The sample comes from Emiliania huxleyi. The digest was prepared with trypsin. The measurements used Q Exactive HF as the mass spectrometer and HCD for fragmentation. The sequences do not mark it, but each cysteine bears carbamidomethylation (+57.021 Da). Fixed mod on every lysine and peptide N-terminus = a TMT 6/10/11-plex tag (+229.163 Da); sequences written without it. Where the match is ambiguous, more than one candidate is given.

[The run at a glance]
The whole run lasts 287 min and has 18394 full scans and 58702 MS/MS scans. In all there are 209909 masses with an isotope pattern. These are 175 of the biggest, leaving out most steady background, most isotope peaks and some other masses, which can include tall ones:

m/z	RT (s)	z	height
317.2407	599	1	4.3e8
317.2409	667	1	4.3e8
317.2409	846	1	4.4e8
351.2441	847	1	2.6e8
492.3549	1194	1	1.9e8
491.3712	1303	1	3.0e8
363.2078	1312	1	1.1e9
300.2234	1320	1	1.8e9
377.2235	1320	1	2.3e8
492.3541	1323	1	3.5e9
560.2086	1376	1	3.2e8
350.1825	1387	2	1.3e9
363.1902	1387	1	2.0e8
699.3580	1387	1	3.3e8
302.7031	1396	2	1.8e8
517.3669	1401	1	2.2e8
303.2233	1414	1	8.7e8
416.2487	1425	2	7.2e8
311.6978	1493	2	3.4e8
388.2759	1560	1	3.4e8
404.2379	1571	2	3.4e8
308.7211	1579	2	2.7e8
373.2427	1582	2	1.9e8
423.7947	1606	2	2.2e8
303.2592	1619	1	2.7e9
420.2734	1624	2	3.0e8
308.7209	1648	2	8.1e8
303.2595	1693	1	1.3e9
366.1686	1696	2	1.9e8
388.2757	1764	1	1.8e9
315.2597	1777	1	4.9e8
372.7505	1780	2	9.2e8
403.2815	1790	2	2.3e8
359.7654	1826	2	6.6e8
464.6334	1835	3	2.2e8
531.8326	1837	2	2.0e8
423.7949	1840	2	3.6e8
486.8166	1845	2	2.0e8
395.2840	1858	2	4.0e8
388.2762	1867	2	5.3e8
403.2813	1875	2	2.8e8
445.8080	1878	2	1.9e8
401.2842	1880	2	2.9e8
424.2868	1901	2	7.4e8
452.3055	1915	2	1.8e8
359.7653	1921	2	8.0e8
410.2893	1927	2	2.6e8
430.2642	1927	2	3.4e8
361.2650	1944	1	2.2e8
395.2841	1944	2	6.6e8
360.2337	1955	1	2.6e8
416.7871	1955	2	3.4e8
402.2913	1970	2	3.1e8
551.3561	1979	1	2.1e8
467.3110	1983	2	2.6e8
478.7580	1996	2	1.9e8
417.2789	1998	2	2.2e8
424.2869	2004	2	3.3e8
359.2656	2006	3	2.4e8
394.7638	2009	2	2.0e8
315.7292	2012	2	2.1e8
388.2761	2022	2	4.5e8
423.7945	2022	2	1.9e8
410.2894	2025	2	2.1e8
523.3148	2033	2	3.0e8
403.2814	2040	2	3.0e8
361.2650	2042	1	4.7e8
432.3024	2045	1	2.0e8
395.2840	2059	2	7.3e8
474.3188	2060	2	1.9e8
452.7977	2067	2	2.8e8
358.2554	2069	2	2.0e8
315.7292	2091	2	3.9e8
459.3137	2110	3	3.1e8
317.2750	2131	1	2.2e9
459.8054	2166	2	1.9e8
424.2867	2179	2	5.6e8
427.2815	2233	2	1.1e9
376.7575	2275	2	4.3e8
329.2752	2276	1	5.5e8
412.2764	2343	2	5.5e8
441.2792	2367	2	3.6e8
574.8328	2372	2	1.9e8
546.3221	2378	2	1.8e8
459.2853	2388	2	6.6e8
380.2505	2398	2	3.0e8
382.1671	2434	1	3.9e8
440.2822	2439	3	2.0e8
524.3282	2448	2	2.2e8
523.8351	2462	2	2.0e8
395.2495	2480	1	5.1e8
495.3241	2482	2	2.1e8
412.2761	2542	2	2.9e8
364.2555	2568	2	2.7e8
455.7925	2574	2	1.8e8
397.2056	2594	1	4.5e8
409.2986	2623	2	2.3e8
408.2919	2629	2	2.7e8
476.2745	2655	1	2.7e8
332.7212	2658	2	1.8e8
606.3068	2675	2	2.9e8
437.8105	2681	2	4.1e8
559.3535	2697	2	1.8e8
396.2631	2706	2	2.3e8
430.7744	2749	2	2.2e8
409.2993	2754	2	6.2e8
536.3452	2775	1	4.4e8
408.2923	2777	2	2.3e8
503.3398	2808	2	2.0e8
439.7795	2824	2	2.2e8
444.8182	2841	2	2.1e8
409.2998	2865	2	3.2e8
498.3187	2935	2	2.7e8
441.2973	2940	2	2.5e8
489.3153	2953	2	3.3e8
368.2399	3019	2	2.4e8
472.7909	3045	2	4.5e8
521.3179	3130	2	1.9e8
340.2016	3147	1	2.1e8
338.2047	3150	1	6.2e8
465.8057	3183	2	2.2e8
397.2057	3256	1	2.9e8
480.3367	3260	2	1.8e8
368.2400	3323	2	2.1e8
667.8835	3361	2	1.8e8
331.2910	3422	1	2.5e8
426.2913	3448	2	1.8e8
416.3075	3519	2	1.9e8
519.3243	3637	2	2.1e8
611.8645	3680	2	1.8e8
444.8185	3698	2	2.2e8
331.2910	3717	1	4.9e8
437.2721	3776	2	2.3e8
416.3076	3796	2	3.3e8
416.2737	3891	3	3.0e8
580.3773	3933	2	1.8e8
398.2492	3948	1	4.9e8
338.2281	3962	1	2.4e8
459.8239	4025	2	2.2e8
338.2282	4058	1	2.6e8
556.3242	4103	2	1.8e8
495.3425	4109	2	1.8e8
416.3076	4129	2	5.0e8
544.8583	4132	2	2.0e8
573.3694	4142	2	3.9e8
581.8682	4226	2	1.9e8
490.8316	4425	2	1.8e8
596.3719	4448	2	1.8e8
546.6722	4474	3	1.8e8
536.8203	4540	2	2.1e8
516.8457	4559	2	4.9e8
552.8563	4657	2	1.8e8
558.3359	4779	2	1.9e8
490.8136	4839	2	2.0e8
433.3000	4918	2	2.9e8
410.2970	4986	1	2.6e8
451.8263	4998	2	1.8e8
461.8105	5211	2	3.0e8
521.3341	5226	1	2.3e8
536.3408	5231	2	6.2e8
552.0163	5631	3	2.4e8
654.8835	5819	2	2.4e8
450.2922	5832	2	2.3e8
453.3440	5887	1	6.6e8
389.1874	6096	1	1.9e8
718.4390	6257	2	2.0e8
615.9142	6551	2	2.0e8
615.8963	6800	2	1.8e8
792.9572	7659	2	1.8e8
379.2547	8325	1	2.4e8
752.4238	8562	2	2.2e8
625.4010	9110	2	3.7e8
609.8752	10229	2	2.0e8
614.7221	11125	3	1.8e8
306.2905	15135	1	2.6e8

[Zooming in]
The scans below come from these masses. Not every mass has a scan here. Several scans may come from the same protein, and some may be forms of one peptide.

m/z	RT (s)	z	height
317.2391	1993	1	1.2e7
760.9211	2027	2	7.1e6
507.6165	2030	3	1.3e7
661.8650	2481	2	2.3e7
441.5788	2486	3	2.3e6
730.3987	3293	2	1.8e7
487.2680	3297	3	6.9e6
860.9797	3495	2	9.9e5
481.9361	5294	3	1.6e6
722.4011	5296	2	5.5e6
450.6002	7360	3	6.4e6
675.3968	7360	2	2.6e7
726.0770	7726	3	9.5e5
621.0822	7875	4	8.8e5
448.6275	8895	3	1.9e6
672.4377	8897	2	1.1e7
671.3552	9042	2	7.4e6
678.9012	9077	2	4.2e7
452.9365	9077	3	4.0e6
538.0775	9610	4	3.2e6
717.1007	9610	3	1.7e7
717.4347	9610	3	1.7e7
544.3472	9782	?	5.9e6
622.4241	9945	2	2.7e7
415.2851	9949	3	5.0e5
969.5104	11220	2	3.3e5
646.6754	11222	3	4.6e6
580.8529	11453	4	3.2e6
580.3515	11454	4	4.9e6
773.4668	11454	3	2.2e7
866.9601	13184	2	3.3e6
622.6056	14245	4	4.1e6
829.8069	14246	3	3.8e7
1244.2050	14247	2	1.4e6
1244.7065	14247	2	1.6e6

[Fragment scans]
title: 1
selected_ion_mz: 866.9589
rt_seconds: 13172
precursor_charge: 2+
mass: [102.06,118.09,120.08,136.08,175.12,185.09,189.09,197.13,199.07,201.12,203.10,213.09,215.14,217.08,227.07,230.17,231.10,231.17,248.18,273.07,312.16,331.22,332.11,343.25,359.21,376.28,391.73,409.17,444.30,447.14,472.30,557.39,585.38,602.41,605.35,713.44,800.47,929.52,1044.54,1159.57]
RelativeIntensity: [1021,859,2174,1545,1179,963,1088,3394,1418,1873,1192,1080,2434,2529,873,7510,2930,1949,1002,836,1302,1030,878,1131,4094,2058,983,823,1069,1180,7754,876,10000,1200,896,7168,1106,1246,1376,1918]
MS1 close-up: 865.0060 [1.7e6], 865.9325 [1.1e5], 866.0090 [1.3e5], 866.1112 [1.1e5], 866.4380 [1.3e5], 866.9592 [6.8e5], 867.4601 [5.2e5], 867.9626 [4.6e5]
Peak labels: 118.09 y(1), 231.17 y(2), 359.21 b(1), 472.30 b(2), 585.38 b(3), 713.44 b(4), 800.47 b(5), 929.52 b(6), 1044.54 b(7), 1159.57 b(8), 331.22 a(1), 444.30 a(2), 557.39 a(3), 189.09 SE-CO internal, 197.13 LT-H2O internal, 199.07 SE-H2O internal, 203.10 TE-CO internal, 213.09 TE-H2O internal, 215.14 LT internal, 217.08 SE internal, 231.10 TE internal, 332.11 SED internal, 447.14 SEDD internal, 102.06 imm(E), 230.17 whole tag
First choice: ELLQSEDDLTEIV
Conf.: 99%
Source protein: H(+)-transporting two-sector ATPase (ATPVA, R1FNW2)

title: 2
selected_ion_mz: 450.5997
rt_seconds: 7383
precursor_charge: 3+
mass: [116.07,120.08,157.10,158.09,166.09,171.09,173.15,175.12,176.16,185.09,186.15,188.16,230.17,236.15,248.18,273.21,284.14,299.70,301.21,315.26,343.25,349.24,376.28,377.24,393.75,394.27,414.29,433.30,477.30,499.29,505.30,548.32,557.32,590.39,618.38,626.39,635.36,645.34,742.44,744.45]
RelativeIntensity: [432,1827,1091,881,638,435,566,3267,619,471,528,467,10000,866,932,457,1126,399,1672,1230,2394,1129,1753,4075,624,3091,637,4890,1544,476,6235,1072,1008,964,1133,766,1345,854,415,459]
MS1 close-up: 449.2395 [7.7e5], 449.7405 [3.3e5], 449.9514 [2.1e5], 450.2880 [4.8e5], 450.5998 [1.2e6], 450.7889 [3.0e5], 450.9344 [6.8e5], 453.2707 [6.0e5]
Peak labels: 376.28 y(1), 433.30 y(2), 548.32 y(3), 635.36 y(4), 377.24 b(1), 505.30 b(2), 618.38 b(3), 349.24 a(1), 477.30 a(2), 590.39 a(3), 157.10 PS-CO internal, 185.09 PS internal, 120.08 imm(F), 230.17 whole tag
First choice: FQLPSDGK
Conf.: 99%
Source protein: H(+)-transporting two-sector ATPase (ATPVA, R1FNW2)

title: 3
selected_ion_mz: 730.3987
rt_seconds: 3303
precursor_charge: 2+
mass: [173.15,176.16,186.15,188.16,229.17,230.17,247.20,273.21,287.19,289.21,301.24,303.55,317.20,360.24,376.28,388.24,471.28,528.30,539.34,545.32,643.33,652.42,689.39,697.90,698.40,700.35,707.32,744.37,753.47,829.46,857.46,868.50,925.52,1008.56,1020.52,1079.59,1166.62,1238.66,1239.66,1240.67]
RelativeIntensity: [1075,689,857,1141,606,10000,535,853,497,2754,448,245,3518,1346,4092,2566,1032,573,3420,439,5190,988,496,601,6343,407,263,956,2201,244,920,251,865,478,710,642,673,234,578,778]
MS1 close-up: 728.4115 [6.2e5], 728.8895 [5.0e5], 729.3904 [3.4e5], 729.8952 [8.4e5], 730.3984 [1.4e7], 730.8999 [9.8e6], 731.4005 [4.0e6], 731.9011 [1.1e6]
Peak labels: 376.28 y(1), 539.34 y(2), 652.42 y(3), 753.47 y(4), 868.50 y(5), 925.52 y(6), 317.20 b(1), 388.24 b(2), 707.32 b(5), 1008.56 y(7)-CH4SO, 1079.59 y(8)-CH4SO, 471.28 b(3)-CH4SO, 528.30 b(4)-CH4SO, 643.33 b(5)-CH4SO, 744.37 b(6)-CH4SO, 857.46 b(7)-CH4SO, 1020.52 b(8)-CH4SO, 289.21 a(1), 360.24 a(2), 698.40 parent-CH4SO^2, 230.17 whole tag
First choice: SAM[+15.9949]GDTIYK
Conf.: 99%
Source protein: H(+)-transporting two-sector ATPase (ATPVA, R1FNW2)

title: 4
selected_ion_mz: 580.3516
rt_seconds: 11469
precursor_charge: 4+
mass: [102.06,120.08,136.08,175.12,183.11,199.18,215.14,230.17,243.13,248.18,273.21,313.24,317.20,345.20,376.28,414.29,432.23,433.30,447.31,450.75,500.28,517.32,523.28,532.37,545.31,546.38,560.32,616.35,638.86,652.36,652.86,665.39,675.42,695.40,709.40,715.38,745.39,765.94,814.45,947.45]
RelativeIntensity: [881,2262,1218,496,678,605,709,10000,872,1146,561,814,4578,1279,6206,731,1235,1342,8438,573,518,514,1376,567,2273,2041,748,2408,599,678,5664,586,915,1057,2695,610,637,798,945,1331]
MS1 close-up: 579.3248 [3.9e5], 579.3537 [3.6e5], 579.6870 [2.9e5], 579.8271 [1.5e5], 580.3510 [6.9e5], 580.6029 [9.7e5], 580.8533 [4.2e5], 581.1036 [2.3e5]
Peak labels: 376.28 y(1), 447.31 y(2), 546.38 y(3), 675.42 y(4), 345.20 b(1), 432.23 b(2), 545.31 b(3), 616.35 b(4), 745.39 b(5), 947.45 b(7), 652.86 b(8)^2, 709.40 b(9)^2, 765.94 b(10)^2, 317.20 a(1), 517.32 a(3), 215.14 LE-CO internal, 243.13 LE internal, 560.32 SDK internal, 102.06 imm(E), 230.17 whole tag
First choice: DSLAESDKLILEVAK
Conf.: 99%
Source protein: H(+)-transporting two-sector ATPase (ATPVA, R1FNW2)

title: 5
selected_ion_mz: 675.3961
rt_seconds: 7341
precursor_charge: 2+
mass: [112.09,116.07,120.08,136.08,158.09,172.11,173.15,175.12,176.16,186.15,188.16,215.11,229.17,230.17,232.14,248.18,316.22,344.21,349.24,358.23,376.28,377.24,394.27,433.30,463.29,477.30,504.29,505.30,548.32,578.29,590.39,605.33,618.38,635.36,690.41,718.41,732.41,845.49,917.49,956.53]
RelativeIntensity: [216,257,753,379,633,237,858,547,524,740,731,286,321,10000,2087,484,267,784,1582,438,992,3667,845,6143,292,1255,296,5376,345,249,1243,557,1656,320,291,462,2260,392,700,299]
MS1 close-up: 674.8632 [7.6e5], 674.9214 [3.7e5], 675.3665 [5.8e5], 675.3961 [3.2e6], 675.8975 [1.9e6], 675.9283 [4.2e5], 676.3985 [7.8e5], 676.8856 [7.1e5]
Same neutral mass as scan 2, in a different charge state. The peaks in common include that scan's b(1), b(2), b(3), y(1), y(2), y(3) and y(4).
Peak labels: 376.28 y(1), 433.30 y(2), 548.32 y(3), 635.36 y(4), 732.41 y(5), 845.49 y(6), 377.24 b(1), 505.30 b(2), 618.38 b(3), 917.49 b(6), 956.53 y(7)-NH3, 349.24 a(1), 477.30 a(2), 590.39 a(3), 120.08 imm(F), 230.17 whole tag
First choice: FQLPSDGK
Conf.: 99%
Source protein: H(+)-transporting two-sector ATPase (ATPVA, R1FNW2)

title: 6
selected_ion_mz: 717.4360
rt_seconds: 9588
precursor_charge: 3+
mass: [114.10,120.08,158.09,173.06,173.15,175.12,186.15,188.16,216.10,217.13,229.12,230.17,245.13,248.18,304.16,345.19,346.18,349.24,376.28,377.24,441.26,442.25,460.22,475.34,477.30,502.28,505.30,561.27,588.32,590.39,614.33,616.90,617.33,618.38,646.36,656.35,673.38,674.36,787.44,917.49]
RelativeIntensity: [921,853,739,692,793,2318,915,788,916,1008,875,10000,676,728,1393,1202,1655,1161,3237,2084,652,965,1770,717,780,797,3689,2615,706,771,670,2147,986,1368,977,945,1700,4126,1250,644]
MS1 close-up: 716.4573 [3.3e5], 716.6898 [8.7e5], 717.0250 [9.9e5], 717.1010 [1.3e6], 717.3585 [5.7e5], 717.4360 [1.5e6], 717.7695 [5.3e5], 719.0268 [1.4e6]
Peak labels: 376.28 y(1), 475.34 y(2), 616.90 y(7)^2, 377.24 b(1), 505.30 b(2), 618.38 b(3), 917.49 b(6), 349.24 a(1), 477.30 a(2), 590.39 a(3), 120.08 imm(F), 230.17 whole tag
First choice: FQLPSDGKETLVK with an M+1 precursor
Conf.: 99%
Source protein: H(+)-transporting two-sector ATPase (ATPVA, R1FNW2)

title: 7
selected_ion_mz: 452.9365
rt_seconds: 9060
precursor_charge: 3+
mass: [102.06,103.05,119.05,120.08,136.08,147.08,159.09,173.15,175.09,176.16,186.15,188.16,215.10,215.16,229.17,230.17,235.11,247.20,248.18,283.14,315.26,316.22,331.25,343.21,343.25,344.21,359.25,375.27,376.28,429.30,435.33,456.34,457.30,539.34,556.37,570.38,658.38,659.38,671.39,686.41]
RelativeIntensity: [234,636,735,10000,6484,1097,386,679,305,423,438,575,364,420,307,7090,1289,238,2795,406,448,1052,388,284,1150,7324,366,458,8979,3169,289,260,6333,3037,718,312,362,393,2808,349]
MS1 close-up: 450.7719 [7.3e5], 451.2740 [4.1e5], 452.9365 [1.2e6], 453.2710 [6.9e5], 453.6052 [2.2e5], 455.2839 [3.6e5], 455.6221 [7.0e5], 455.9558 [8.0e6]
Peak labels: 376.28 y(1), 539.34 y(2), 686.41 y(3), 344.21 b(1), 457.30 b(2), 556.37 b(3), 671.39 b(4), 359.25 y(1)-NH3, 316.22 a(1), 429.30 a(2), 215.10 VD internal, 120.08 imm(F), 136.08 imm(Y), 230.17 whole tag
First choice: NIVDFYK
Conf.: 99%
Source protein: H(+)-transporting two-sector ATPase (ATPVA, R1FNW2)

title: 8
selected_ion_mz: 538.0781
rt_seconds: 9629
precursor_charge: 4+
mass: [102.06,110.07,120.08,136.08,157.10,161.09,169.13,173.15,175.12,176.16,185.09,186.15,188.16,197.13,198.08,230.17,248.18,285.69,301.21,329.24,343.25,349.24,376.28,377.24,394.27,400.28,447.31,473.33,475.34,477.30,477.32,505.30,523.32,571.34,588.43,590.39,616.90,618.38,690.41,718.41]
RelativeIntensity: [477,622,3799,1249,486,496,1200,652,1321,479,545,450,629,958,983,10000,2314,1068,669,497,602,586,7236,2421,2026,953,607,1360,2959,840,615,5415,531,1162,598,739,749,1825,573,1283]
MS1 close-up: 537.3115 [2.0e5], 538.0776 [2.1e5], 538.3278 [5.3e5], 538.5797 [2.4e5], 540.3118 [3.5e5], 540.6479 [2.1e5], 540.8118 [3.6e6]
Relative to scan 5, the neutral mass is about 799.51 Da heavier. Shared peaks include that scan's b(1), b(2), b(3) and y(1).
Peak labels: 376.28 y(1), 475.34 y(2), 588.43 y(3), 616.90 y(7)^2, 377.24 b(1), 505.30 b(2), 618.38 b(3), 349.24 a(1), 477.30 a(2), 590.39 a(3), 157.10 PS-CO internal, 185.09 PS internal, 102.06 imm(E), 120.08 imm(F), 230.17 whole tag
First choice: FQLPSDGKETLVK
Conf.: 99%
Source protein: H(+)-transporting two-sector ATPase (ATPVA, R1FNW2)

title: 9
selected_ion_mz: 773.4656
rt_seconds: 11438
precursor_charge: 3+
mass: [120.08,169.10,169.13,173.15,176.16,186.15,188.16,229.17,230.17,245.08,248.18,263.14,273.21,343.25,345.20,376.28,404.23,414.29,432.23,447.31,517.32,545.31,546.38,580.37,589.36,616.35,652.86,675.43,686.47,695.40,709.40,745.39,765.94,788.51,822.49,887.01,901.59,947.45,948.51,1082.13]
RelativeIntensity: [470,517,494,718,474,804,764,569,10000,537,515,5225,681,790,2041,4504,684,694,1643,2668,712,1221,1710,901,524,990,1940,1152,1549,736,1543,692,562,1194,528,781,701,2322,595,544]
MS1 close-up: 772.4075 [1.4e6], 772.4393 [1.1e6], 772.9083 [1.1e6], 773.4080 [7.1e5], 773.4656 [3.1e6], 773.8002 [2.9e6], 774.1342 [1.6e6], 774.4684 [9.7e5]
The same neutral mass as scan 4, in a different charge state. Recurring here: that scan's b(7), b(8)^2, b(9)^2, b(10)^2, y(1), y(2), y(3) and y(4).
Peak labels: 376.28 y(1), 447.31 y(2), 546.38 y(3), 675.43 y(4), 788.51 y(5), 901.59 y(6), 686.47 y(8)^2, 345.20 b(1), 432.23 b(2), 545.31 b(3), 616.35 b(4), 745.39 b(5), 947.45 b(7), 652.86 b(8)^2, 709.40 b(9)^2, 765.94 b(10)^2, 822.49 b(11)^2, 887.01 b(12)^2, 404.23 a(2), 517.32 a(3), 230.17 whole tag
First choice: DSLAESDKLILEVAK
Conf.: 99%
Source protein: H(+)-transporting two-sector ATPase (ATPVA, R1FNW2)

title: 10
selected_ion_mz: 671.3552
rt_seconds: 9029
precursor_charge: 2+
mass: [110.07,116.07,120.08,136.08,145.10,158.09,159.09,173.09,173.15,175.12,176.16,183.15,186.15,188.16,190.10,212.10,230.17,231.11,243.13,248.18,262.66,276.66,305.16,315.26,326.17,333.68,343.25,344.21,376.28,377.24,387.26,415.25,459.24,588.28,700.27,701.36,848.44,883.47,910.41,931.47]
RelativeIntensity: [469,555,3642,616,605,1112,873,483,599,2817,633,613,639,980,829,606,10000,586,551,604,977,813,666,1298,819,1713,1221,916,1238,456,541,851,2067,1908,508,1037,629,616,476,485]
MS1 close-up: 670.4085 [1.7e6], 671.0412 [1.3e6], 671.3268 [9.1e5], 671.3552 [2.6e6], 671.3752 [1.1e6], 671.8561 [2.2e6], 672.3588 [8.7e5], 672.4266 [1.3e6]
Peak labels: 175.12 y(1), 883.47 y(7), 344.21 b(1), 459.24 b(2), 588.28 b(3), 701.36 b(4), 848.44 b(5), 158.09 y(1)-NH3, 305.16 y(2)-NH3, 931.47 b(6)-H2O, 120.08 imm(F), 230.17 whole tag
First choice: NDEIFTAFR
Conf.: 99%
Source protein: H(+)-transporting two-sector ATPase (ATPVA, R1FNW2)

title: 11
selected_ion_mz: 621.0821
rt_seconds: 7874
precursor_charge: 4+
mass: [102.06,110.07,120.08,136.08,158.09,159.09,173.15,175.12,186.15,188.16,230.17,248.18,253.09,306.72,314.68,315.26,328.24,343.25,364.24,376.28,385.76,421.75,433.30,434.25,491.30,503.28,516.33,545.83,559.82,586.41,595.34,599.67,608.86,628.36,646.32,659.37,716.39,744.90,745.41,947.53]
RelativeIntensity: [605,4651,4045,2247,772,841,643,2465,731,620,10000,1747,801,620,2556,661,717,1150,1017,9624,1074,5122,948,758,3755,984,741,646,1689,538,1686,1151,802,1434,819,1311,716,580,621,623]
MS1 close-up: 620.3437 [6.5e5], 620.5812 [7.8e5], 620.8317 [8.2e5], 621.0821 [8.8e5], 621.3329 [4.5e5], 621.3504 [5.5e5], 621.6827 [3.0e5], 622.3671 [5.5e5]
Peak labels: 376.28 y(1), 491.30 y(2), 628.36 y(3), 314.68 y(3)^2, 343.25 b(1), 306.72 b(3)^2, 364.24 b(4)^2, 421.75 b(5)^2, 503.28 b(6)^2, 559.82 b(7)^2, 595.34 b(8)^2, 659.37 b(9)^2, 716.39 b(10)^2, 744.90 b(11)^2, 315.26 a(1), 253.09 HD internal, 102.06 imm(E), 110.07 imm(H), 120.08 imm(F), 136.08 imm(Y), 230.17 whole tag, 745.41 b(11)^2 isotope
First choice: IIRDDYLAQNGFSEHDK with an M+2 precursor
Conf.: 99%
Source protein: H(+)-transporting two-sector ATPase (ATPVA, R1FNW2)

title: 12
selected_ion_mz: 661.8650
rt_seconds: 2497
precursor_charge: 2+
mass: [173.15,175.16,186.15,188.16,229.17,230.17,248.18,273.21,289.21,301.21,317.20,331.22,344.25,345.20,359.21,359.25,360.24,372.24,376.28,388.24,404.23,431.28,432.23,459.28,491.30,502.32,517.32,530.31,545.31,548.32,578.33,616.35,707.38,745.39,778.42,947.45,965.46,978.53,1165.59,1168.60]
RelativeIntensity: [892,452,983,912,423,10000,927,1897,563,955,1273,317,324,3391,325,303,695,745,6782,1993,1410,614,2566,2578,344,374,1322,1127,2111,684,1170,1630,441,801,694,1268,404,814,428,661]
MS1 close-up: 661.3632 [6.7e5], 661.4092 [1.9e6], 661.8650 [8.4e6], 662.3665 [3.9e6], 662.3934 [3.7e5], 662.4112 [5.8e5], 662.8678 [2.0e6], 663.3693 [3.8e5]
Relative to scan 9, this peptide measures about 995.66 Da lighter. Shared peaks include that scan's b(1), b(2), b(3), b(4), b(5), b(7) and y(1).
Peak labels: 376.28 y(1), 491.30 y(2), 578.33 y(3), 707.38 y(4), 778.42 y(5), 978.53 y(7), 345.20 b(1), 432.23 b(2), 545.31 b(3), 616.35 b(4), 745.39 b(5), 947.45 b(7), 359.25 y(1)-NH3, 317.20 a(1), 404.23 a(2), 517.32 a(3), 230.17 whole tag
First choice: DSLAESDK
Conf.: 99%
Source protein: H(+)-transporting two-sector ATPase (ATPVA, R1FNW2)

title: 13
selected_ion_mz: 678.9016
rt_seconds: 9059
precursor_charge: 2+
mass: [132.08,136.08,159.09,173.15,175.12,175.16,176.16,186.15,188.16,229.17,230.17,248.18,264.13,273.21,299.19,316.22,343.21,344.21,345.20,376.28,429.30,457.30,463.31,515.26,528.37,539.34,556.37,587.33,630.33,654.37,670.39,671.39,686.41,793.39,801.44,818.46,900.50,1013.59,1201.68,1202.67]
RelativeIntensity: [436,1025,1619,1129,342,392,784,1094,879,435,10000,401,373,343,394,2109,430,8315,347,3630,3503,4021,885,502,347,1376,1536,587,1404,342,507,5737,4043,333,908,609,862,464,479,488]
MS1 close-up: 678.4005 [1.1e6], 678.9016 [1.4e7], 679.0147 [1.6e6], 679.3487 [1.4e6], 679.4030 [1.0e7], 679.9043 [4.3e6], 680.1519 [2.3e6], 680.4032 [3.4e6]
Same neutral mass as scan 7, in a different charge state and at about the same time. The peaks in common include that scan's b(1), b(2), b(3), b(4), y(1), y(2) and y(3).
Peak labels: 376.28 y(1), 539.34 y(2), 686.41 y(3), 801.44 y(4), 900.50 y(5), 1013.59 y(6), 344.21 b(1), 457.30 b(2), 556.37 b(3), 671.39 b(4), 818.46 b(5), 654.37 b(4)-NH3, 316.22 a(1), 429.30 a(2), 528.37 a(3), 670.39 parent-NH3^2, 136.08 imm(Y), 230.17 whole tag
First choice: NIVDFYK
Conf.: 99%
Source protein: H(+)-transporting two-sector ATPase (ATPVA, R1FNW2)

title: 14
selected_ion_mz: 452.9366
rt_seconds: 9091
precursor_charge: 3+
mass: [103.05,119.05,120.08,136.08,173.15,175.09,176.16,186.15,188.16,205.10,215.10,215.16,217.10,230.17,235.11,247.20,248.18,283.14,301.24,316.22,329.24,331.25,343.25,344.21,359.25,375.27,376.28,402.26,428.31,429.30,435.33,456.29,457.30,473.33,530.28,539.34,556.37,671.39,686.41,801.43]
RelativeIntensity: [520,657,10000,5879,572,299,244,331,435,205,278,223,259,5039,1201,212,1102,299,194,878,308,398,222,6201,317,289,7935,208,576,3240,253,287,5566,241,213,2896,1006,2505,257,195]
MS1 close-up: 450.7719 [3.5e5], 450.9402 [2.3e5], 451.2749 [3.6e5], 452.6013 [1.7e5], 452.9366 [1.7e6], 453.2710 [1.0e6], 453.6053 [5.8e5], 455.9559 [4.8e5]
Same precursor as scan 7. The peaks in common include scan 7's b(1), b(2), b(3), b(4), y(1), y(2) and y(3).
Peak labels: 376.28 y(1), 539.34 y(2), 686.41 y(3), 801.43 y(4), 344.21 b(1), 457.30 b(2), 556.37 b(3), 671.39 b(4), 359.25 y(1)-NH3, 316.22 a(1), 429.30 a(2), 215.10 VD internal, 120.08 imm(F), 136.08 imm(Y), 230.17 whole tag
First choice: NIVDFYK
Conf.: 99%
Source protein: H(+)-transporting two-sector ATPase (ATPVA, R1FNW2)

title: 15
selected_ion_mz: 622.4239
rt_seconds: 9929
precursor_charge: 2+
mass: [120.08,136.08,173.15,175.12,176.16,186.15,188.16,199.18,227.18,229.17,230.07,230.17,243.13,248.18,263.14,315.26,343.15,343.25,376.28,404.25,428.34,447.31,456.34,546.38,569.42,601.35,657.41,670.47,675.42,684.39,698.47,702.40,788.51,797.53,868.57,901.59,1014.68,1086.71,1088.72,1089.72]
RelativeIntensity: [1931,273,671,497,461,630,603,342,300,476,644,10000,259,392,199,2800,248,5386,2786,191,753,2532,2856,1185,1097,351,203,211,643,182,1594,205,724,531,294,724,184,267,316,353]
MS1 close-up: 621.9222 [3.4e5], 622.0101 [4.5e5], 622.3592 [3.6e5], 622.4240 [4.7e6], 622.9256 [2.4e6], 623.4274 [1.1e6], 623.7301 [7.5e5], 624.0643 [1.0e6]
Against scan 9, this peptide measures about 1074.54 Da lighter. The peaks in common include scan 9's y(1), y(2), y(3), y(4), y(5) and y(6).
Peak labels: 376.28 y(1), 447.31 y(2), 546.38 y(3), 675.42 y(4), 788.51 y(5), 901.59 y(6), 343.25 b(1), 456.34 b(2), 569.42 b(3), 698.47 b(4), 797.53 b(5), 868.57 b(6), 657.41 y(4)-H2O, 315.26 a(1), 428.34 a(2), 670.47 a(4), 199.18 IL-CO internal, 227.18 IL internal, 243.13 LE internal, 230.17 whole tag
First choice: LILEVAK
Conf.: 99%
Source protein: H(+)-transporting two-sector ATPase (ATPVA, R1FNW2)

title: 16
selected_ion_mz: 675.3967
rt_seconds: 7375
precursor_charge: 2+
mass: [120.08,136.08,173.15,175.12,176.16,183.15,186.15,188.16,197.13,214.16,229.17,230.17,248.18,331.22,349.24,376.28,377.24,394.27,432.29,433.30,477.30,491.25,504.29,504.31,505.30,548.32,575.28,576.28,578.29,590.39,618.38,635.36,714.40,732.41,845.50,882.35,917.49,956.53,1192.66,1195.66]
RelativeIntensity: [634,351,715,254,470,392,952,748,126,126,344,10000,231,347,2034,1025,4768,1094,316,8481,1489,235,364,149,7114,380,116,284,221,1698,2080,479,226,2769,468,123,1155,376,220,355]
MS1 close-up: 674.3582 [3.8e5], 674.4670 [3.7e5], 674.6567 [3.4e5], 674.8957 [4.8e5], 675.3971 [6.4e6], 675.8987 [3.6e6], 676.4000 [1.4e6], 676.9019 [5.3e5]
The same precursor as scan 5. Recurring here: scan 5's b(3), b(6), y(1), y(2), y(3), y(4), y(5) and y(6).
Peak labels: 376.28 y(1), 433.30 y(2), 548.32 y(3), 635.36 y(4), 732.41 y(5), 845.50 y(6), 377.24 b(1), 505.30 b(2), 618.38 b(3), 917.49 b(6), 714.40 y(5)-H2O, 956.53 y(7)-NH3, 349.24 a(1), 477.30 a(2), 590.39 a(3), 120.08 imm(F), 230.17 whole tag
First choice: FQLPSDGK
Conf.: 99%
Source protein: H(+)-transporting two-sector ATPase (ATPVA, R1FNW2)

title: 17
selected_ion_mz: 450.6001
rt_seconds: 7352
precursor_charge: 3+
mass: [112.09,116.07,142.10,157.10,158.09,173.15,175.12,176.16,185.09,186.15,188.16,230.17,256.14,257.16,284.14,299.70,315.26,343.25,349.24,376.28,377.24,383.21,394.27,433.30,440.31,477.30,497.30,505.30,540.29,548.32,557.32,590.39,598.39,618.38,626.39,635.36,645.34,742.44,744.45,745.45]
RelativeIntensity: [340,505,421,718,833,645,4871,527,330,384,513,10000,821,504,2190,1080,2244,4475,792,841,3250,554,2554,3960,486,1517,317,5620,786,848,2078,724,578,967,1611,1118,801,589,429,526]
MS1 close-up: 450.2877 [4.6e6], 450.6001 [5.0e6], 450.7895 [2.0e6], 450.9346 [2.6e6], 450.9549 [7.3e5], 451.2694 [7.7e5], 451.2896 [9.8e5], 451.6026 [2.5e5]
The same neutral mass as scan 16, at another charge and at about the same time. Recurring here: that scan's b(1), b(2), b(3), y(1), y(2), y(3) and y(4).
Peak labels: 376.28 y(1), 433.30 y(2), 548.32 y(3), 635.36 y(4), 377.24 b(1), 505.30 b(2), 618.38 b(3), 349.24 a(1), 477.30 a(2), 590.39 a(3), 230.17 whole tag
First choice: FQLPSDGK
Conf.: 99%
Source protein: H(+)-transporting two-sector ATPase (ATPVA, R1FNW2)

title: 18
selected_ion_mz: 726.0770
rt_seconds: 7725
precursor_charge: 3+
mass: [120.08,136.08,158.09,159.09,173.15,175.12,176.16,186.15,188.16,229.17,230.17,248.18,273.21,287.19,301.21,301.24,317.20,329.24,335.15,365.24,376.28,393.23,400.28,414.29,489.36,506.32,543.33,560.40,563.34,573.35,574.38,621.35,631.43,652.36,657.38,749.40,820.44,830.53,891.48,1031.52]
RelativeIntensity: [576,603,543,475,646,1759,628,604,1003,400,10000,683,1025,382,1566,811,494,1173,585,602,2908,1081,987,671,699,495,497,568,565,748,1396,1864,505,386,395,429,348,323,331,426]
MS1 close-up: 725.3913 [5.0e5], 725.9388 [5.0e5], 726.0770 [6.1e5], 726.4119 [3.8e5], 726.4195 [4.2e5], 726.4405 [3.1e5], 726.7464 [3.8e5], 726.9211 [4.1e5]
Peak labels: 175.12 y(1), 573.35 y(7)^2, 301.21 b(1), 414.29 b(2), 543.33 b(3), 657.38 b(4), 1031.52 b(8), 158.09 y(1)-NH3, 273.21 a(1), 159.09 imm(W), 230.17 whole tag
First choice: AIENSTADNKVTWLR
Conf.: 90%
Source protein: H(+)-transporting two-sector ATPase (ATPVA, R1FNW2)

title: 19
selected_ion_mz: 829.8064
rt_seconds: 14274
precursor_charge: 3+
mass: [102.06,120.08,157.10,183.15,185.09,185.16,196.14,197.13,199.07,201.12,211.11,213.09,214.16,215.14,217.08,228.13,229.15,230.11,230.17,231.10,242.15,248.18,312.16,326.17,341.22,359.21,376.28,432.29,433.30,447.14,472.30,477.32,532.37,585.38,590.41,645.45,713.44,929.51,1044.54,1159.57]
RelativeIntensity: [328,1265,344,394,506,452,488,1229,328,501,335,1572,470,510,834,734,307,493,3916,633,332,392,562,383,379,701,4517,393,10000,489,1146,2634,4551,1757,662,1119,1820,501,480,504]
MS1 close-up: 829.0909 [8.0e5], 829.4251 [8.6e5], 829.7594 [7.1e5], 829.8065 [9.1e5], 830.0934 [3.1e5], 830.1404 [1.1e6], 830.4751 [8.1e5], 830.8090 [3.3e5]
Relative to scan 1, the neutral mass is about 754.49 Da heavier. Recurring here: scan 1's b(1), b(2), b(3), b(4), b(6), b(7) and b(8).
Peak labels: 376.28 y(1), 433.30 y(2), 532.37 y(3), 645.45 y(4), 359.21 b(1), 472.30 b(2), 585.38 b(3), 713.44 b(4), 929.51 b(6), 1044.54 b(7), 1159.57 b(8), 157.10 VG internal, 197.13 LT-H2O internal, 199.07 SE-H2O internal, 213.09 TE-H2O internal, 214.16 LQ-CO internal, 215.14 LT internal, 217.08 SE internal, 228.13 VQ internal, 231.10 TE internal, 242.15 LQ internal, 341.22 IVQ internal, 447.14 SEDD internal, 102.06 imm(E), 230.17 whole tag
First choice: ELLQSEDDLTEIVQLVGK
Conf.: 99%
Source protein: H(+)-transporting two-sector ATPase (ATPVA, R1FNW2)

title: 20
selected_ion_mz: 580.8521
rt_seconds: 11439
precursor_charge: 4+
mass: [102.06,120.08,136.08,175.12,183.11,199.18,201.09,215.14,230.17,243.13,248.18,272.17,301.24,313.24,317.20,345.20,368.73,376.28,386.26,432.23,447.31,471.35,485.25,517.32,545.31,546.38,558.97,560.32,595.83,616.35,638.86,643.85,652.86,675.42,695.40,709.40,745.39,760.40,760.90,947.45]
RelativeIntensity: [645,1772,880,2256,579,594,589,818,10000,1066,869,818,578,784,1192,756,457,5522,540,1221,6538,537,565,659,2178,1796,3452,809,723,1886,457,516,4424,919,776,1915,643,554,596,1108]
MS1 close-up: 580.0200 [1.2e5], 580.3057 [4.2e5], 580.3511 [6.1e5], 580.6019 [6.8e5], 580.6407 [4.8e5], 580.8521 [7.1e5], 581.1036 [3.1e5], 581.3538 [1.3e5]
Peak labels: 376.28 y(1), 447.31 y(2), 546.38 y(3), 675.42 y(4), 345.20 b(1), 432.23 b(2), 545.31 b(3), 616.35 b(4), 745.39 b(5), 947.45 b(7), 652.86 b(8)^2, 709.40 b(9)^2, 643.85 b(8)-H2O^2, 317.20 a(1), 517.32 a(3), 201.09 AE internal, 215.14 LE-CO internal, 243.13 LE internal, 471.35 KL internal, 560.32 SDK internal, 102.06 imm(E), 230.17 whole tag
First choice: DSLAESDKLILEVAK with an M+2 precursor
Conf.: 99%
Source protein: H(+)-transporting two-sector ATPase (ATPVA, R1FNW2)

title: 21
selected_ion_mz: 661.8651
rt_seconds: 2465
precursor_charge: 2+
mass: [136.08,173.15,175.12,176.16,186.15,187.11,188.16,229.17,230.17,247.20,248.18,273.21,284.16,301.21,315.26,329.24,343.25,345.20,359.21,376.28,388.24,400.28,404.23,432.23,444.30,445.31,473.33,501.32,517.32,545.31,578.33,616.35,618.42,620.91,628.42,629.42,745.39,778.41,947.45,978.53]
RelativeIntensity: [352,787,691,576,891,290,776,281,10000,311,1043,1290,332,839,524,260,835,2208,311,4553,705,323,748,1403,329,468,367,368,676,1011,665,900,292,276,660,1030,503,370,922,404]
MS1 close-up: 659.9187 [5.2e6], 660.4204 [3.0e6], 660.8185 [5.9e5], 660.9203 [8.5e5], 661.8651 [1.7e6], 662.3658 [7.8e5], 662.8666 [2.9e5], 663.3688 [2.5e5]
The same precursor as scan 12. Recurring here: that scan's b(3), b(4), b(5), b(7), y(1), y(3), y(5) and y(7).
Peak labels: 376.28 y(1), 578.33 y(3), 778.41 y(5), 978.53 y(7), 345.20 b(1), 432.23 b(2), 545.31 b(3), 616.35 b(4), 745.39 b(5), 947.45 b(7), 404.23 a(2), 517.32 a(3), 230.17 whole tag
First choice: DSLAESDK
Conf.: 99%
Source protein: H(+)-transporting two-sector ATPase (ATPVA, R1FNW2)

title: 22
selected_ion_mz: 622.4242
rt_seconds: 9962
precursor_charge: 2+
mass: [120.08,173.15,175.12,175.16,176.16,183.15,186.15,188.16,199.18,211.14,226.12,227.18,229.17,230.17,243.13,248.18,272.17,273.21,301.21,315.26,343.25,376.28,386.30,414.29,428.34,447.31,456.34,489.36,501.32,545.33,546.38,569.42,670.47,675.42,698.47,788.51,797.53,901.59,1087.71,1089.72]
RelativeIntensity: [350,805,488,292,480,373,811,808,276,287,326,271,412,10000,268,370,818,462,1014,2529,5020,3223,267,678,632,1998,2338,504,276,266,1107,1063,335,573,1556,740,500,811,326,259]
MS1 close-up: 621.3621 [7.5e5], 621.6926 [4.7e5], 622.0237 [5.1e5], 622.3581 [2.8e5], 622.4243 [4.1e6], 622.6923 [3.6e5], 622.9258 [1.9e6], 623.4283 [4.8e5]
The same precursor as scan 15. Recurring here: that scan's b(4), b(5), y(1), y(2), y(3), y(4), y(5) and y(6).
Peak labels: 376.28 y(1), 447.31 y(2), 546.38 y(3), 675.42 y(4), 788.51 y(5), 901.59 y(6), 343.25 b(1), 456.34 b(2), 569.42 b(3), 698.47 b(4), 797.53 b(5), 315.26 a(1), 428.34 a(2), 670.47 a(4), 199.18 IL-CO internal, 227.18 IL internal, 243.13 LE internal, 230.17 whole tag
First choice: LILEVAK
Conf.: 99%
Source protein: H(+)-transporting two-sector ATPase (ATPVA, R1FNW2)

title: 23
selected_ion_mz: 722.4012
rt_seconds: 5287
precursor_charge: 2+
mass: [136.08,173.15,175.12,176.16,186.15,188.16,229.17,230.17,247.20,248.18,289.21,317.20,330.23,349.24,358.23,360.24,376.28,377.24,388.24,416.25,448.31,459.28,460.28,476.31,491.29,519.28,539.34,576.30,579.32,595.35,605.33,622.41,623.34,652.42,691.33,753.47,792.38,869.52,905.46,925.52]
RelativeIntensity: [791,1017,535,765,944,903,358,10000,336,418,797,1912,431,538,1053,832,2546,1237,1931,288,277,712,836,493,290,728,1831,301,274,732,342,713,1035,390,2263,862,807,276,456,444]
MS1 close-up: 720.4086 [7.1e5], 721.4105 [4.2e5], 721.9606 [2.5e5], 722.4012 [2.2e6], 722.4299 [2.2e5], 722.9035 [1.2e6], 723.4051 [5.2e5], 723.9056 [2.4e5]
Compared with scan 3, this peptide measures about 15.99 Da lighter. The peaks in common include scan 3's b(1), b(2), y(1), y(2), y(3), y(4) and y(6). Shifted by that mass: that scan's b(5) to 691.33.
Peak labels: 376.28 y(1), 539.34 y(2), 652.42 y(3), 753.47 y(4), 377.24 y(4)^2, 925.52 y(6), 317.20 b(1), 388.24 b(2), 519.28 b(3), 576.30 b(4), 691.33 b(5), 792.38 b(6), 905.46 b(7), 289.21 a(1), 360.24 a(2), 491.29 a(3), 136.08 imm(Y), 230.17 whole tag
First choice: SAMGDTIYK
Conf.: 99%
Source protein: H(+)-transporting two-sector ATPase (ATPVA, R1FNW2)

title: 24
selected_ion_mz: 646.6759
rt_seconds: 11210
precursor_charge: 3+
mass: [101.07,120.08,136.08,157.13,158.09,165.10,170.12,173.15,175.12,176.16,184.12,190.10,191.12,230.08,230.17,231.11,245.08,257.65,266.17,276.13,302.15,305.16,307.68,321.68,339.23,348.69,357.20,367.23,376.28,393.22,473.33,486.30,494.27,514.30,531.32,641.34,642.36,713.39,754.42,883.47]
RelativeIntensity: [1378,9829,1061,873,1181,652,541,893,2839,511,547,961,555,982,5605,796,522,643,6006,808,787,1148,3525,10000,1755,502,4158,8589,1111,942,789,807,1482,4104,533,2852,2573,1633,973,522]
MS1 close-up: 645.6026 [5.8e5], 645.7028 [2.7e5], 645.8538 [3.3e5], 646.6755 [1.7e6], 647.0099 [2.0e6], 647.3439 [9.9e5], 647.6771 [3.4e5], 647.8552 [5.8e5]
Peak labels: 175.12 y(1), 393.22 y(3), 494.27 y(4), 641.34 y(5), 754.42 y(6), 883.47 y(7), 367.23 b(1), 184.12 b(1)^2, 514.30 b(2), 257.65 b(2)^2, 642.36 b(3), 321.68 b(3)^2, 713.39 b(4), 357.20 b(4)^2, 158.09 y(1)-NH3, 305.16 y(2)-NH3, 348.69 b(4)-NH3^2, 339.23 a(1), 486.30 a(2), 230.08 ND internal, 245.08 DE internal, 276.13 FQ internal, 101.07 imm(Q), 120.08 imm(F), 230.17 whole tag
First choice: HFQALNDEIFTAFR
Conf.: 99%
Source protein: H(+)-transporting two-sector ATPase (ATPVA, R1FNW2)

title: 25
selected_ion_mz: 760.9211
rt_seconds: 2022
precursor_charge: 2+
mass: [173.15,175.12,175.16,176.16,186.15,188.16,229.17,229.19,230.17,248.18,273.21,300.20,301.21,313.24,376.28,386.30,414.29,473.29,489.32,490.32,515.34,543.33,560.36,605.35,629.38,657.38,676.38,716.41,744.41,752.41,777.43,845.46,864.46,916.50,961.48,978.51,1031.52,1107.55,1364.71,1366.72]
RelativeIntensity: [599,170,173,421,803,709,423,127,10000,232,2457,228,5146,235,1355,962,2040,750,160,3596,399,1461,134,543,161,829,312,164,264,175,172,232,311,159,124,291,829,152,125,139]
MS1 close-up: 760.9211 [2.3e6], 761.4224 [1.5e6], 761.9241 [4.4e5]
Relative to scan 18, the neutral mass is about 655.38 Da lighter. Shared peaks include that scan's b(1), b(2), b(3), b(4) and b(8).
Peak labels: 376.28 y(1), 490.32 y(2), 605.35 y(3), 676.38 y(4), 777.43 y(5), 864.46 y(6), 978.51 y(7), 1107.55 y(8), 301.21 b(1), 414.29 b(2), 543.33 b(3), 657.38 b(4), 744.41 b(5), 845.46 b(6), 916.50 b(7), 1031.52 b(8), 473.29 y(2)-NH3, 961.48 y(7)-NH3, 273.21 a(1), 386.30 a(2), 515.34 a(3), 629.38 a(4), 716.41 a(5), 752.41 parent-NH3^2, 230.17 whole tag
First choice: AIENSTADNK
Conf.: 99%
Source protein: H(+)-transporting two-sector ATPase (ATPVA, R1FNW2)

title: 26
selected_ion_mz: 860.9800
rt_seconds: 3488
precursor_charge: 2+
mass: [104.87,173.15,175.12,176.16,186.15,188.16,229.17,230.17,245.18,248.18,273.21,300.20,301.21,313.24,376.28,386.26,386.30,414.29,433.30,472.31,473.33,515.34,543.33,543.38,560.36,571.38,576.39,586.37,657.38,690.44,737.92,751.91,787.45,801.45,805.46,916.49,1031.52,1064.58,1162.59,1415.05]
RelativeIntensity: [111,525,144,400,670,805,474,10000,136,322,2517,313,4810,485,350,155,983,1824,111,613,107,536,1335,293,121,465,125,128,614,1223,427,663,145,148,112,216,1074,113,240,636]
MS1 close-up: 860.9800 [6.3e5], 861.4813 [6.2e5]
Compared with scan 25, the neutral mass is about 200.12 Da heavier. Recurring here: scan 25's b(1), b(2), b(3), b(4), b(7) and b(8). Shifted by that mass: that scan's y(1) to 576.39 (y(3) here), y(2) to 690.44 (y(4) here), y(3) to 805.46 (y(5) here), y(6) to 1064.58 (y(8) here).
Peak labels: 576.39 y(3), 690.44 y(4), 805.46 y(5), 1064.58 y(8), 301.21 b(1), 414.29 b(2), 543.33 b(3), 657.38 b(4), 916.49 b(7), 1031.52 b(8), 751.91 b(10)^2, 801.45 b(11)^2, 787.45 y(5)-H2O, 273.21 a(1), 386.30 a(2), 515.34 a(3), 472.31 NK internal, 571.38 NKV internal, 230.17 whole tag
First choice: AIENSTADNKVT
Conf.: 99%
Source protein: H(+)-transporting two-sector ATPase (ATPVA, R1FNW2)

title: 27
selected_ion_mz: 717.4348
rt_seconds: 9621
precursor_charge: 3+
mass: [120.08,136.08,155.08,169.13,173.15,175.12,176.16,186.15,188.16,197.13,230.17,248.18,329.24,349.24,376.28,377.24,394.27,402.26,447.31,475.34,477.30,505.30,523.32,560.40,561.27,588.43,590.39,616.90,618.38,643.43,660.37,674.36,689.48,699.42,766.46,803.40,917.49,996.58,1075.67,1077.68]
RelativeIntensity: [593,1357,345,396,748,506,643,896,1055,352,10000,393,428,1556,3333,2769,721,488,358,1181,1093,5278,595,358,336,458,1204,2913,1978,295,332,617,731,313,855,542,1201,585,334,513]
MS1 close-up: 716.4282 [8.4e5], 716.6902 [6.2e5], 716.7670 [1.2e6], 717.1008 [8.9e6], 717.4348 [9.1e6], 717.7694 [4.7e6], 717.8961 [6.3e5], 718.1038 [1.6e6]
Peak labels: 376.28 y(1), 475.34 y(2), 588.43 y(3), 689.48 y(4), 616.90 y(7)^2, 766.46 y(10)^2, 377.24 b(1), 505.30 b(2), 618.38 b(3), 917.49 b(6), 349.24 a(1), 477.30 a(2), 590.39 a(3), 120.08 imm(F), 230.17 whole tag
First choice: FQLPSDGKETLVK with an M+1 precursor
Conf.: 99%
Source protein: H(+)-transporting two-sector ATPase (ATPVA, R1FNW2)

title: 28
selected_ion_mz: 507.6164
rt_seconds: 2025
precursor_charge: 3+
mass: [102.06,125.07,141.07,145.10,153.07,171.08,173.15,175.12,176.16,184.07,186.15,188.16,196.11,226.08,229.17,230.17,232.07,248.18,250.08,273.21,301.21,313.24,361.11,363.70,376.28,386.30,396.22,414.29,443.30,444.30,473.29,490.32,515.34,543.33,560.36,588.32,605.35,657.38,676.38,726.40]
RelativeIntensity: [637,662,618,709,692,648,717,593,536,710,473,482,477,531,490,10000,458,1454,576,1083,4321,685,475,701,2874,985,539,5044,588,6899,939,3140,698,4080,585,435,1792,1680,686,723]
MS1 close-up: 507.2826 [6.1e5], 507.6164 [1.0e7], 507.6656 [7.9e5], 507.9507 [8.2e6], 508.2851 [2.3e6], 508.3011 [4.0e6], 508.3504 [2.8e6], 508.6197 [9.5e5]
The same neutral mass as scan 25, at another charge and at about the same time. The peaks in common include that scan's b(1), b(2), b(3), b(4), y(1), y(2), y(3) and y(4).
Peak labels: 376.28 y(1), 490.32 y(2), 605.35 y(3), 676.38 y(4), 301.21 b(1), 414.29 b(2), 543.33 b(3), 657.38 b(4), 473.29 y(2)-NH3, 588.32 y(3)-NH3, 726.40 b(5)-H2O, 273.21 a(1), 386.30 a(2), 515.34 a(3), 102.06 imm(E), 230.17 whole tag
First choice: AIENSTADNK
Conf.: 99%
Source protein: H(+)-transporting two-sector ATPase (ATPVA, R1FNW2)

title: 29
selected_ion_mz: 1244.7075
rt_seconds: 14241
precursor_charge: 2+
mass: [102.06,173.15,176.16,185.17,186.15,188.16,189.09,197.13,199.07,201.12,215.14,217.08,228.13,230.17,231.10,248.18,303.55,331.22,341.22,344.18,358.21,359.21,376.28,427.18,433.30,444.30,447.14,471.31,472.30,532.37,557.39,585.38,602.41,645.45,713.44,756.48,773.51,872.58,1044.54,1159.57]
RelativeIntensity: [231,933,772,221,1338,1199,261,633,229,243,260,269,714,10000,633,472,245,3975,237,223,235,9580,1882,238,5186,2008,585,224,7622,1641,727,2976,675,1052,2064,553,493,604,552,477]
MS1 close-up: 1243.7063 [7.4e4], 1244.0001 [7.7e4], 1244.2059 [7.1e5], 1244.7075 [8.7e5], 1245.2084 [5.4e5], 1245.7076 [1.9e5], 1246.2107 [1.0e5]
Peak labels: 376.28 y(1), 433.30 y(2), 532.37 y(3), 645.45 y(4), 773.51 y(5), 872.58 y(6), 359.21 b(1), 472.30 b(2), 585.38 b(3), 713.44 b(4), 1044.54 b(7), 1159.57 b(8), 756.48 y(5)-NH3, 331.22 a(1), 444.30 a(2), 557.39 a(3), 189.09 SE-CO internal, 197.13 LT-H2O internal, 199.07 SE-H2O internal, 215.14 LT internal, 217.08 SE internal, 228.13 VQ internal, 231.10 TE internal, 341.22 IVQ internal, 344.18 LTE internal, 447.14 SEDD internal, 102.06 imm(E), 230.17 whole tag
First choice: ELLQSEDDLTEIVQLVGK with an M+1 precursor
Conf.: 99%
Source protein: H(+)-transporting two-sector ATPase (ATPVA, R1FNW2)

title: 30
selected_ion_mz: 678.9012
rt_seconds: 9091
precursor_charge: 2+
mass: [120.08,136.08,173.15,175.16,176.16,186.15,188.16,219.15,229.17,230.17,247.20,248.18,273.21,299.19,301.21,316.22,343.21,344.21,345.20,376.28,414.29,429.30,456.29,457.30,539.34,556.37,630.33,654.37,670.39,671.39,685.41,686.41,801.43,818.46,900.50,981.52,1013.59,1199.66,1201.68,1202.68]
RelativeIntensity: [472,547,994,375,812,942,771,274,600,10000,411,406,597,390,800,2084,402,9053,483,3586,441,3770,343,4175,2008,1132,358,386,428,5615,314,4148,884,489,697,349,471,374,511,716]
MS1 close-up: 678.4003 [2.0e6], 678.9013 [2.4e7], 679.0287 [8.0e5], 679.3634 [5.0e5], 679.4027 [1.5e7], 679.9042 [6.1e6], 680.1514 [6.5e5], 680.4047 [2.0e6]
Same neutral mass as scan 14, in a different charge state and at about the same time. Recurring here: scan 14's b(1), b(2), b(3), b(4), y(1), y(2), y(3) and y(4).
Peak labels: 376.28 y(1), 539.34 y(2), 686.41 y(3), 801.43 y(4), 900.50 y(5), 1013.59 y(6), 344.21 b(1), 457.30 b(2), 556.37 b(3), 671.39 b(4), 818.46 b(5), 981.52 b(6), 654.37 b(4)-NH3, 316.22 a(1), 429.30 a(2), 670.39 parent-NH3^2, 120.08 imm(F), 136.08 imm(Y), 230.17 whole tag
First choice: NIVDFYK
Conf.: 99%
Source protein: H(+)-transporting two-sector ATPase (ATPVA, R1FNW2)

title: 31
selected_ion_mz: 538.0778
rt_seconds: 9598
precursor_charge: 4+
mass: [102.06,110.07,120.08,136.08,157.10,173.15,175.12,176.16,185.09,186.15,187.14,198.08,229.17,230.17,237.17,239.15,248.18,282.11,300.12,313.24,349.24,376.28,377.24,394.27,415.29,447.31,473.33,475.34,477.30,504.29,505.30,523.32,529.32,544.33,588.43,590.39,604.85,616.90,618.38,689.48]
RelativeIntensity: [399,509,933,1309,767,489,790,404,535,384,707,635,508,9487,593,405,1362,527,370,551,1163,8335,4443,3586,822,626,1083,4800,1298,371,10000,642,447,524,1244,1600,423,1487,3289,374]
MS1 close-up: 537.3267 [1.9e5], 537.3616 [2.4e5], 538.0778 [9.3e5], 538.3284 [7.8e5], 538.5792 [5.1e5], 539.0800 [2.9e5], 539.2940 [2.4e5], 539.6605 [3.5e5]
The same precursor as scan 8. The peaks in common include scan 8's b(1), b(2), b(3), y(1), y(2), y(3) and y(7)^2.
Peak labels: 376.28 y(1), 475.34 y(2), 588.43 y(3), 689.48 y(4), 616.90 y(7)^2, 377.24 b(1), 505.30 b(2), 618.38 b(3), 349.24 a(1), 477.30 a(2), 590.39 a(3), 157.10 PS-CO internal, 185.09 PS internal, 282.11 PSD-H2O internal, 300.12 PSD internal, 415.29 GK internal, 544.33 GKE internal, 102.06 imm(E), 120.08 imm(F), 230.17 whole tag
First choice: FQLPSDGKETLVK
Conf.: 99%
Source protein: H(+)-transporting two-sector ATPase (ATPVA, R1FNW2)

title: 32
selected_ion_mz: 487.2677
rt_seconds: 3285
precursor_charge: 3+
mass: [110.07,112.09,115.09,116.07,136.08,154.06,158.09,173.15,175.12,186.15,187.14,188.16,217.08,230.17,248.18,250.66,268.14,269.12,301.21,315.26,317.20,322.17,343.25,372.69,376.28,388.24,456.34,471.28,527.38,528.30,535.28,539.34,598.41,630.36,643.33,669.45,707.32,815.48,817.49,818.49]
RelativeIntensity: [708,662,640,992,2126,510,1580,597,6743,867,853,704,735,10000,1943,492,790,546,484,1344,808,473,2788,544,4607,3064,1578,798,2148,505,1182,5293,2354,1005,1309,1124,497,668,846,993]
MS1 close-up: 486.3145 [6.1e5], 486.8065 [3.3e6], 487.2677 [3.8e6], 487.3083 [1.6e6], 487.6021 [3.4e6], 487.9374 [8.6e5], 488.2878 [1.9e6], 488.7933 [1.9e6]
The same neutral mass as scan 3, at another charge and at about the same time. The peaks in common include that scan's b(1), b(2), b(5), y(1) and y(2).
Peak labels: 376.28 y(1), 539.34 y(2), 317.20 b(1), 388.24 b(2), 535.28 b(3), 707.32 b(5), 471.28 b(3)-CH4SO, 528.30 b(4)-CH4SO, 643.33 b(5)-CH4SO, 136.08 imm(Y), 230.17 whole tag
First choice: SAM[+15.9949]GDTIYK
Conf.: 99%
Source protein: H(+)-transporting two-sector ATPase (ATPVA, R1FNW2)

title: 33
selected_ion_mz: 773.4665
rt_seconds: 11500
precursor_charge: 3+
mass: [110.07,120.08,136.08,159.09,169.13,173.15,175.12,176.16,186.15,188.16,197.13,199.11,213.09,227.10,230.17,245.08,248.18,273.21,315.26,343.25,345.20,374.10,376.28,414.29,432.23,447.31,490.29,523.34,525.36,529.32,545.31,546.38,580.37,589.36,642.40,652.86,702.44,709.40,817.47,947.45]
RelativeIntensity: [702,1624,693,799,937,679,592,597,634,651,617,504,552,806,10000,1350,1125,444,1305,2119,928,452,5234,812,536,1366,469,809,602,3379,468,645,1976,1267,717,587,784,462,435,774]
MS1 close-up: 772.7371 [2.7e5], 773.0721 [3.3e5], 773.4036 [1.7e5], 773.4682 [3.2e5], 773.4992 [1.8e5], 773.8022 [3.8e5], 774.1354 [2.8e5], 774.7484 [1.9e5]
The same neutral mass as scan 4, at another charge. Shared peaks include that scan's b(2), b(3), b(7), b(8)^2, b(9)^2, y(1), y(2) and y(3).
Peak labels: 376.28 y(1), 447.31 y(2), 546.38 y(3), 345.20 b(1), 432.23 b(2), 545.31 b(3), 947.45 b(7), 652.86 b(8)^2, 709.40 b(9)^2, 230.17 whole tag
First choice: DSLAESDKLILEVAK
Conf.: 99%
Source protein: H(+)-transporting two-sector ATPase (ATPVA, R1FNW2)
Apparently also in the isolation window: M[+15.9949]LVIDEADEM[+15.9949]LSQGFK [z=3] - 490.29 b(2), 523.34 y(2), 580.37 y(3), 589.36 b(3), 702.44 b(4), 817.47 b(5)

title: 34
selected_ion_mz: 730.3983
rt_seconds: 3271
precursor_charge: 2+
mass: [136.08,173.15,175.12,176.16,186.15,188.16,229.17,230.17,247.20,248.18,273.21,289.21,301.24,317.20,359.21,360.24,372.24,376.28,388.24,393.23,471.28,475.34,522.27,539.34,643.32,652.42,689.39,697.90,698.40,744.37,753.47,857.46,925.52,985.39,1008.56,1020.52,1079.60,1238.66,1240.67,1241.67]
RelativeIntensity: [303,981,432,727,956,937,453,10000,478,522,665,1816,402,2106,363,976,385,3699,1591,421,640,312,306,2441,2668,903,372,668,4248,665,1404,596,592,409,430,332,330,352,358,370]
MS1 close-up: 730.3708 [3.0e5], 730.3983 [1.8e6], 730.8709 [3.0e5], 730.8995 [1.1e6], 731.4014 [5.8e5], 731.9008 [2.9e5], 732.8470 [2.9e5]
The same neutral mass as scan 32, in a different charge state and at about the same time. Recurring here: that scan's b(1), b(2), y(1) and y(2).
Peak labels: 376.28 y(1), 539.34 y(2), 652.42 y(3), 753.47 y(4), 925.52 y(6), 317.20 b(1), 388.24 b(2), 1008.56 y(7)-CH4SO, 1079.60 y(8)-CH4SO, 471.28 b(3)-CH4SO, 643.32 b(5)-CH4SO, 744.37 b(6)-CH4SO, 857.46 b(7)-CH4SO, 1020.52 b(8)-CH4SO, 289.21 a(1), 360.24 a(2), 698.40 parent-CH4SO^2, 136.08 imm(Y), 230.17 whole tag
First choice: SAM[+15.9949]GDTIYK
Conf.: 99%
Source protein: H(+)-transporting two-sector ATPase (ATPVA, R1FNW2)

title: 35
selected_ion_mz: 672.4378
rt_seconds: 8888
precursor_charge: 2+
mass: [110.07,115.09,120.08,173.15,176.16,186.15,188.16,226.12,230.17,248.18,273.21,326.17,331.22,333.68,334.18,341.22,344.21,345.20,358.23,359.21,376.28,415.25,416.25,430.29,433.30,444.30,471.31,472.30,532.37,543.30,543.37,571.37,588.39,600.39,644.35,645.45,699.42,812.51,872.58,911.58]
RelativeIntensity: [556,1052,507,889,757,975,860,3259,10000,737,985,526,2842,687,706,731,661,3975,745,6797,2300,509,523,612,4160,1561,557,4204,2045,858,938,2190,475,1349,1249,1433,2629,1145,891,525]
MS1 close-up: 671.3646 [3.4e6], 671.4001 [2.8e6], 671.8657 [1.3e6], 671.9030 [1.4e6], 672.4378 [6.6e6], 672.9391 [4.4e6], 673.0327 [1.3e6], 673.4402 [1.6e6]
Relative to scan 19, this peptide measures about 1143.54 Da lighter. Recurring here: that scan's b(1), b(2), y(1), y(2), y(3) and y(4).
Peak labels: 376.28 y(1), 433.30 y(2), 532.37 y(3), 645.45 y(4), 872.58 y(6), 359.21 b(1), 472.30 b(2), 571.37 b(3), 699.42 b(4), 812.51 b(5), 911.58 b(6), 331.22 a(1), 444.30 a(2), 543.37 a(3), 341.22 IVQ internal, 230.17 whole tag
First choice: EIVQLVGK
Conf.: 99%
Source protein: H(+)-transporting two-sector ATPase (ATPVA, R1FNW2)

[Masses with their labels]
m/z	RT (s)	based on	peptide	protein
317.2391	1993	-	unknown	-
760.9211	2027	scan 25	AIENSTADNK	ATPVA
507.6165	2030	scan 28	AIENSTADNK	ATPVA
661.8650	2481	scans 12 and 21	DSLAESDK	ATPVA
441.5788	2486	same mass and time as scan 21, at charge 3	DSLAESDK	ATPVA
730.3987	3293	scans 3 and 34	SAM[+15.9949]GDTIYK	ATPVA
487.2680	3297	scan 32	SAM[+15.9949]GDTIYK	ATPVA
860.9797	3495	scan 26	AIENSTADNKVT	ATPVA
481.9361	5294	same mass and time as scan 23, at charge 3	SAMGDTIYK	ATPVA
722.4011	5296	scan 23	SAMGDTIYK	ATPVA
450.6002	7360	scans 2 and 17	FQLPSDGK	ATPVA
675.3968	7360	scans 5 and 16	FQLPSDGK	ATPVA
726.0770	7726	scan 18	AIENSTADNKVTWLR	ATPVA
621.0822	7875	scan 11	IIRDDYLAQNGFSEHDK with an M+2 precursor	ATPVA
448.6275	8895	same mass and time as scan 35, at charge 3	EIVQLVGK	ATPVA
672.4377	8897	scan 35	EIVQLVGK	ATPVA
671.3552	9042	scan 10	NDEIFTAFR	ATPVA
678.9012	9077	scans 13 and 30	NIVDFYK	ATPVA
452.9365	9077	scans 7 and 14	NIVDFYK	ATPVA
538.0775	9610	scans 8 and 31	FQLPSDGKETLVK	ATPVA
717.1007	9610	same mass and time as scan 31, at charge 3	FQLPSDGKETLVK	ATPVA
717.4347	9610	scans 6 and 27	FQLPSDGKETLVK with an M+1 precursor	ATPVA
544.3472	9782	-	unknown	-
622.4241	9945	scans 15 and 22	LILEVAK	ATPVA
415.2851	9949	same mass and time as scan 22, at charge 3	LILEVAK	ATPVA
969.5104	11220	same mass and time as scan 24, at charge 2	HFQALNDEIFTAFR	ATPVA
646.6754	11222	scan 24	HFQALNDEIFTAFR	ATPVA
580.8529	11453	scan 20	DSLAESDKLILEVAK with an M+2 precursor	ATPVA
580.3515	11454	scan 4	DSLAESDKLILEVAK	ATPVA
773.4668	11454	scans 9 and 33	DSLAESDKLILEVAK	ATPVA
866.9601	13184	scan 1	ELLQSEDDLTEIV	ATPVA
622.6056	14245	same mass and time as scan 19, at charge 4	ELLQSEDDLTEIVQLVGK	ATPVA
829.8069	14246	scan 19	ELLQSEDDLTEIVQLVGK	ATPVA
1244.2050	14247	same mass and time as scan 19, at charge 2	ELLQSEDDLTEIVQLVGK	ATPVA
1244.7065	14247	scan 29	ELLQSEDDLTEIVQLVGK with an M+1 precursor	ATPVA

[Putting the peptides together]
- Scans 1, 2, 3, 4, 5, 6, 7, 8, 9, 10, 11, 12, 13, 14, 15, 16, 17, 18, 19, 20, 21, 22, 23, 24, 25, 26, 27, 28, 29, 30, 31, 32, 33, 34 and 35: 16 peptides of H(+)-transporting two-sector ATPase (ATPVA, R1FNW2). These scans cover residues 470-519, 532-538, 543-557, 560-568 and 574-600 of its 604 residues.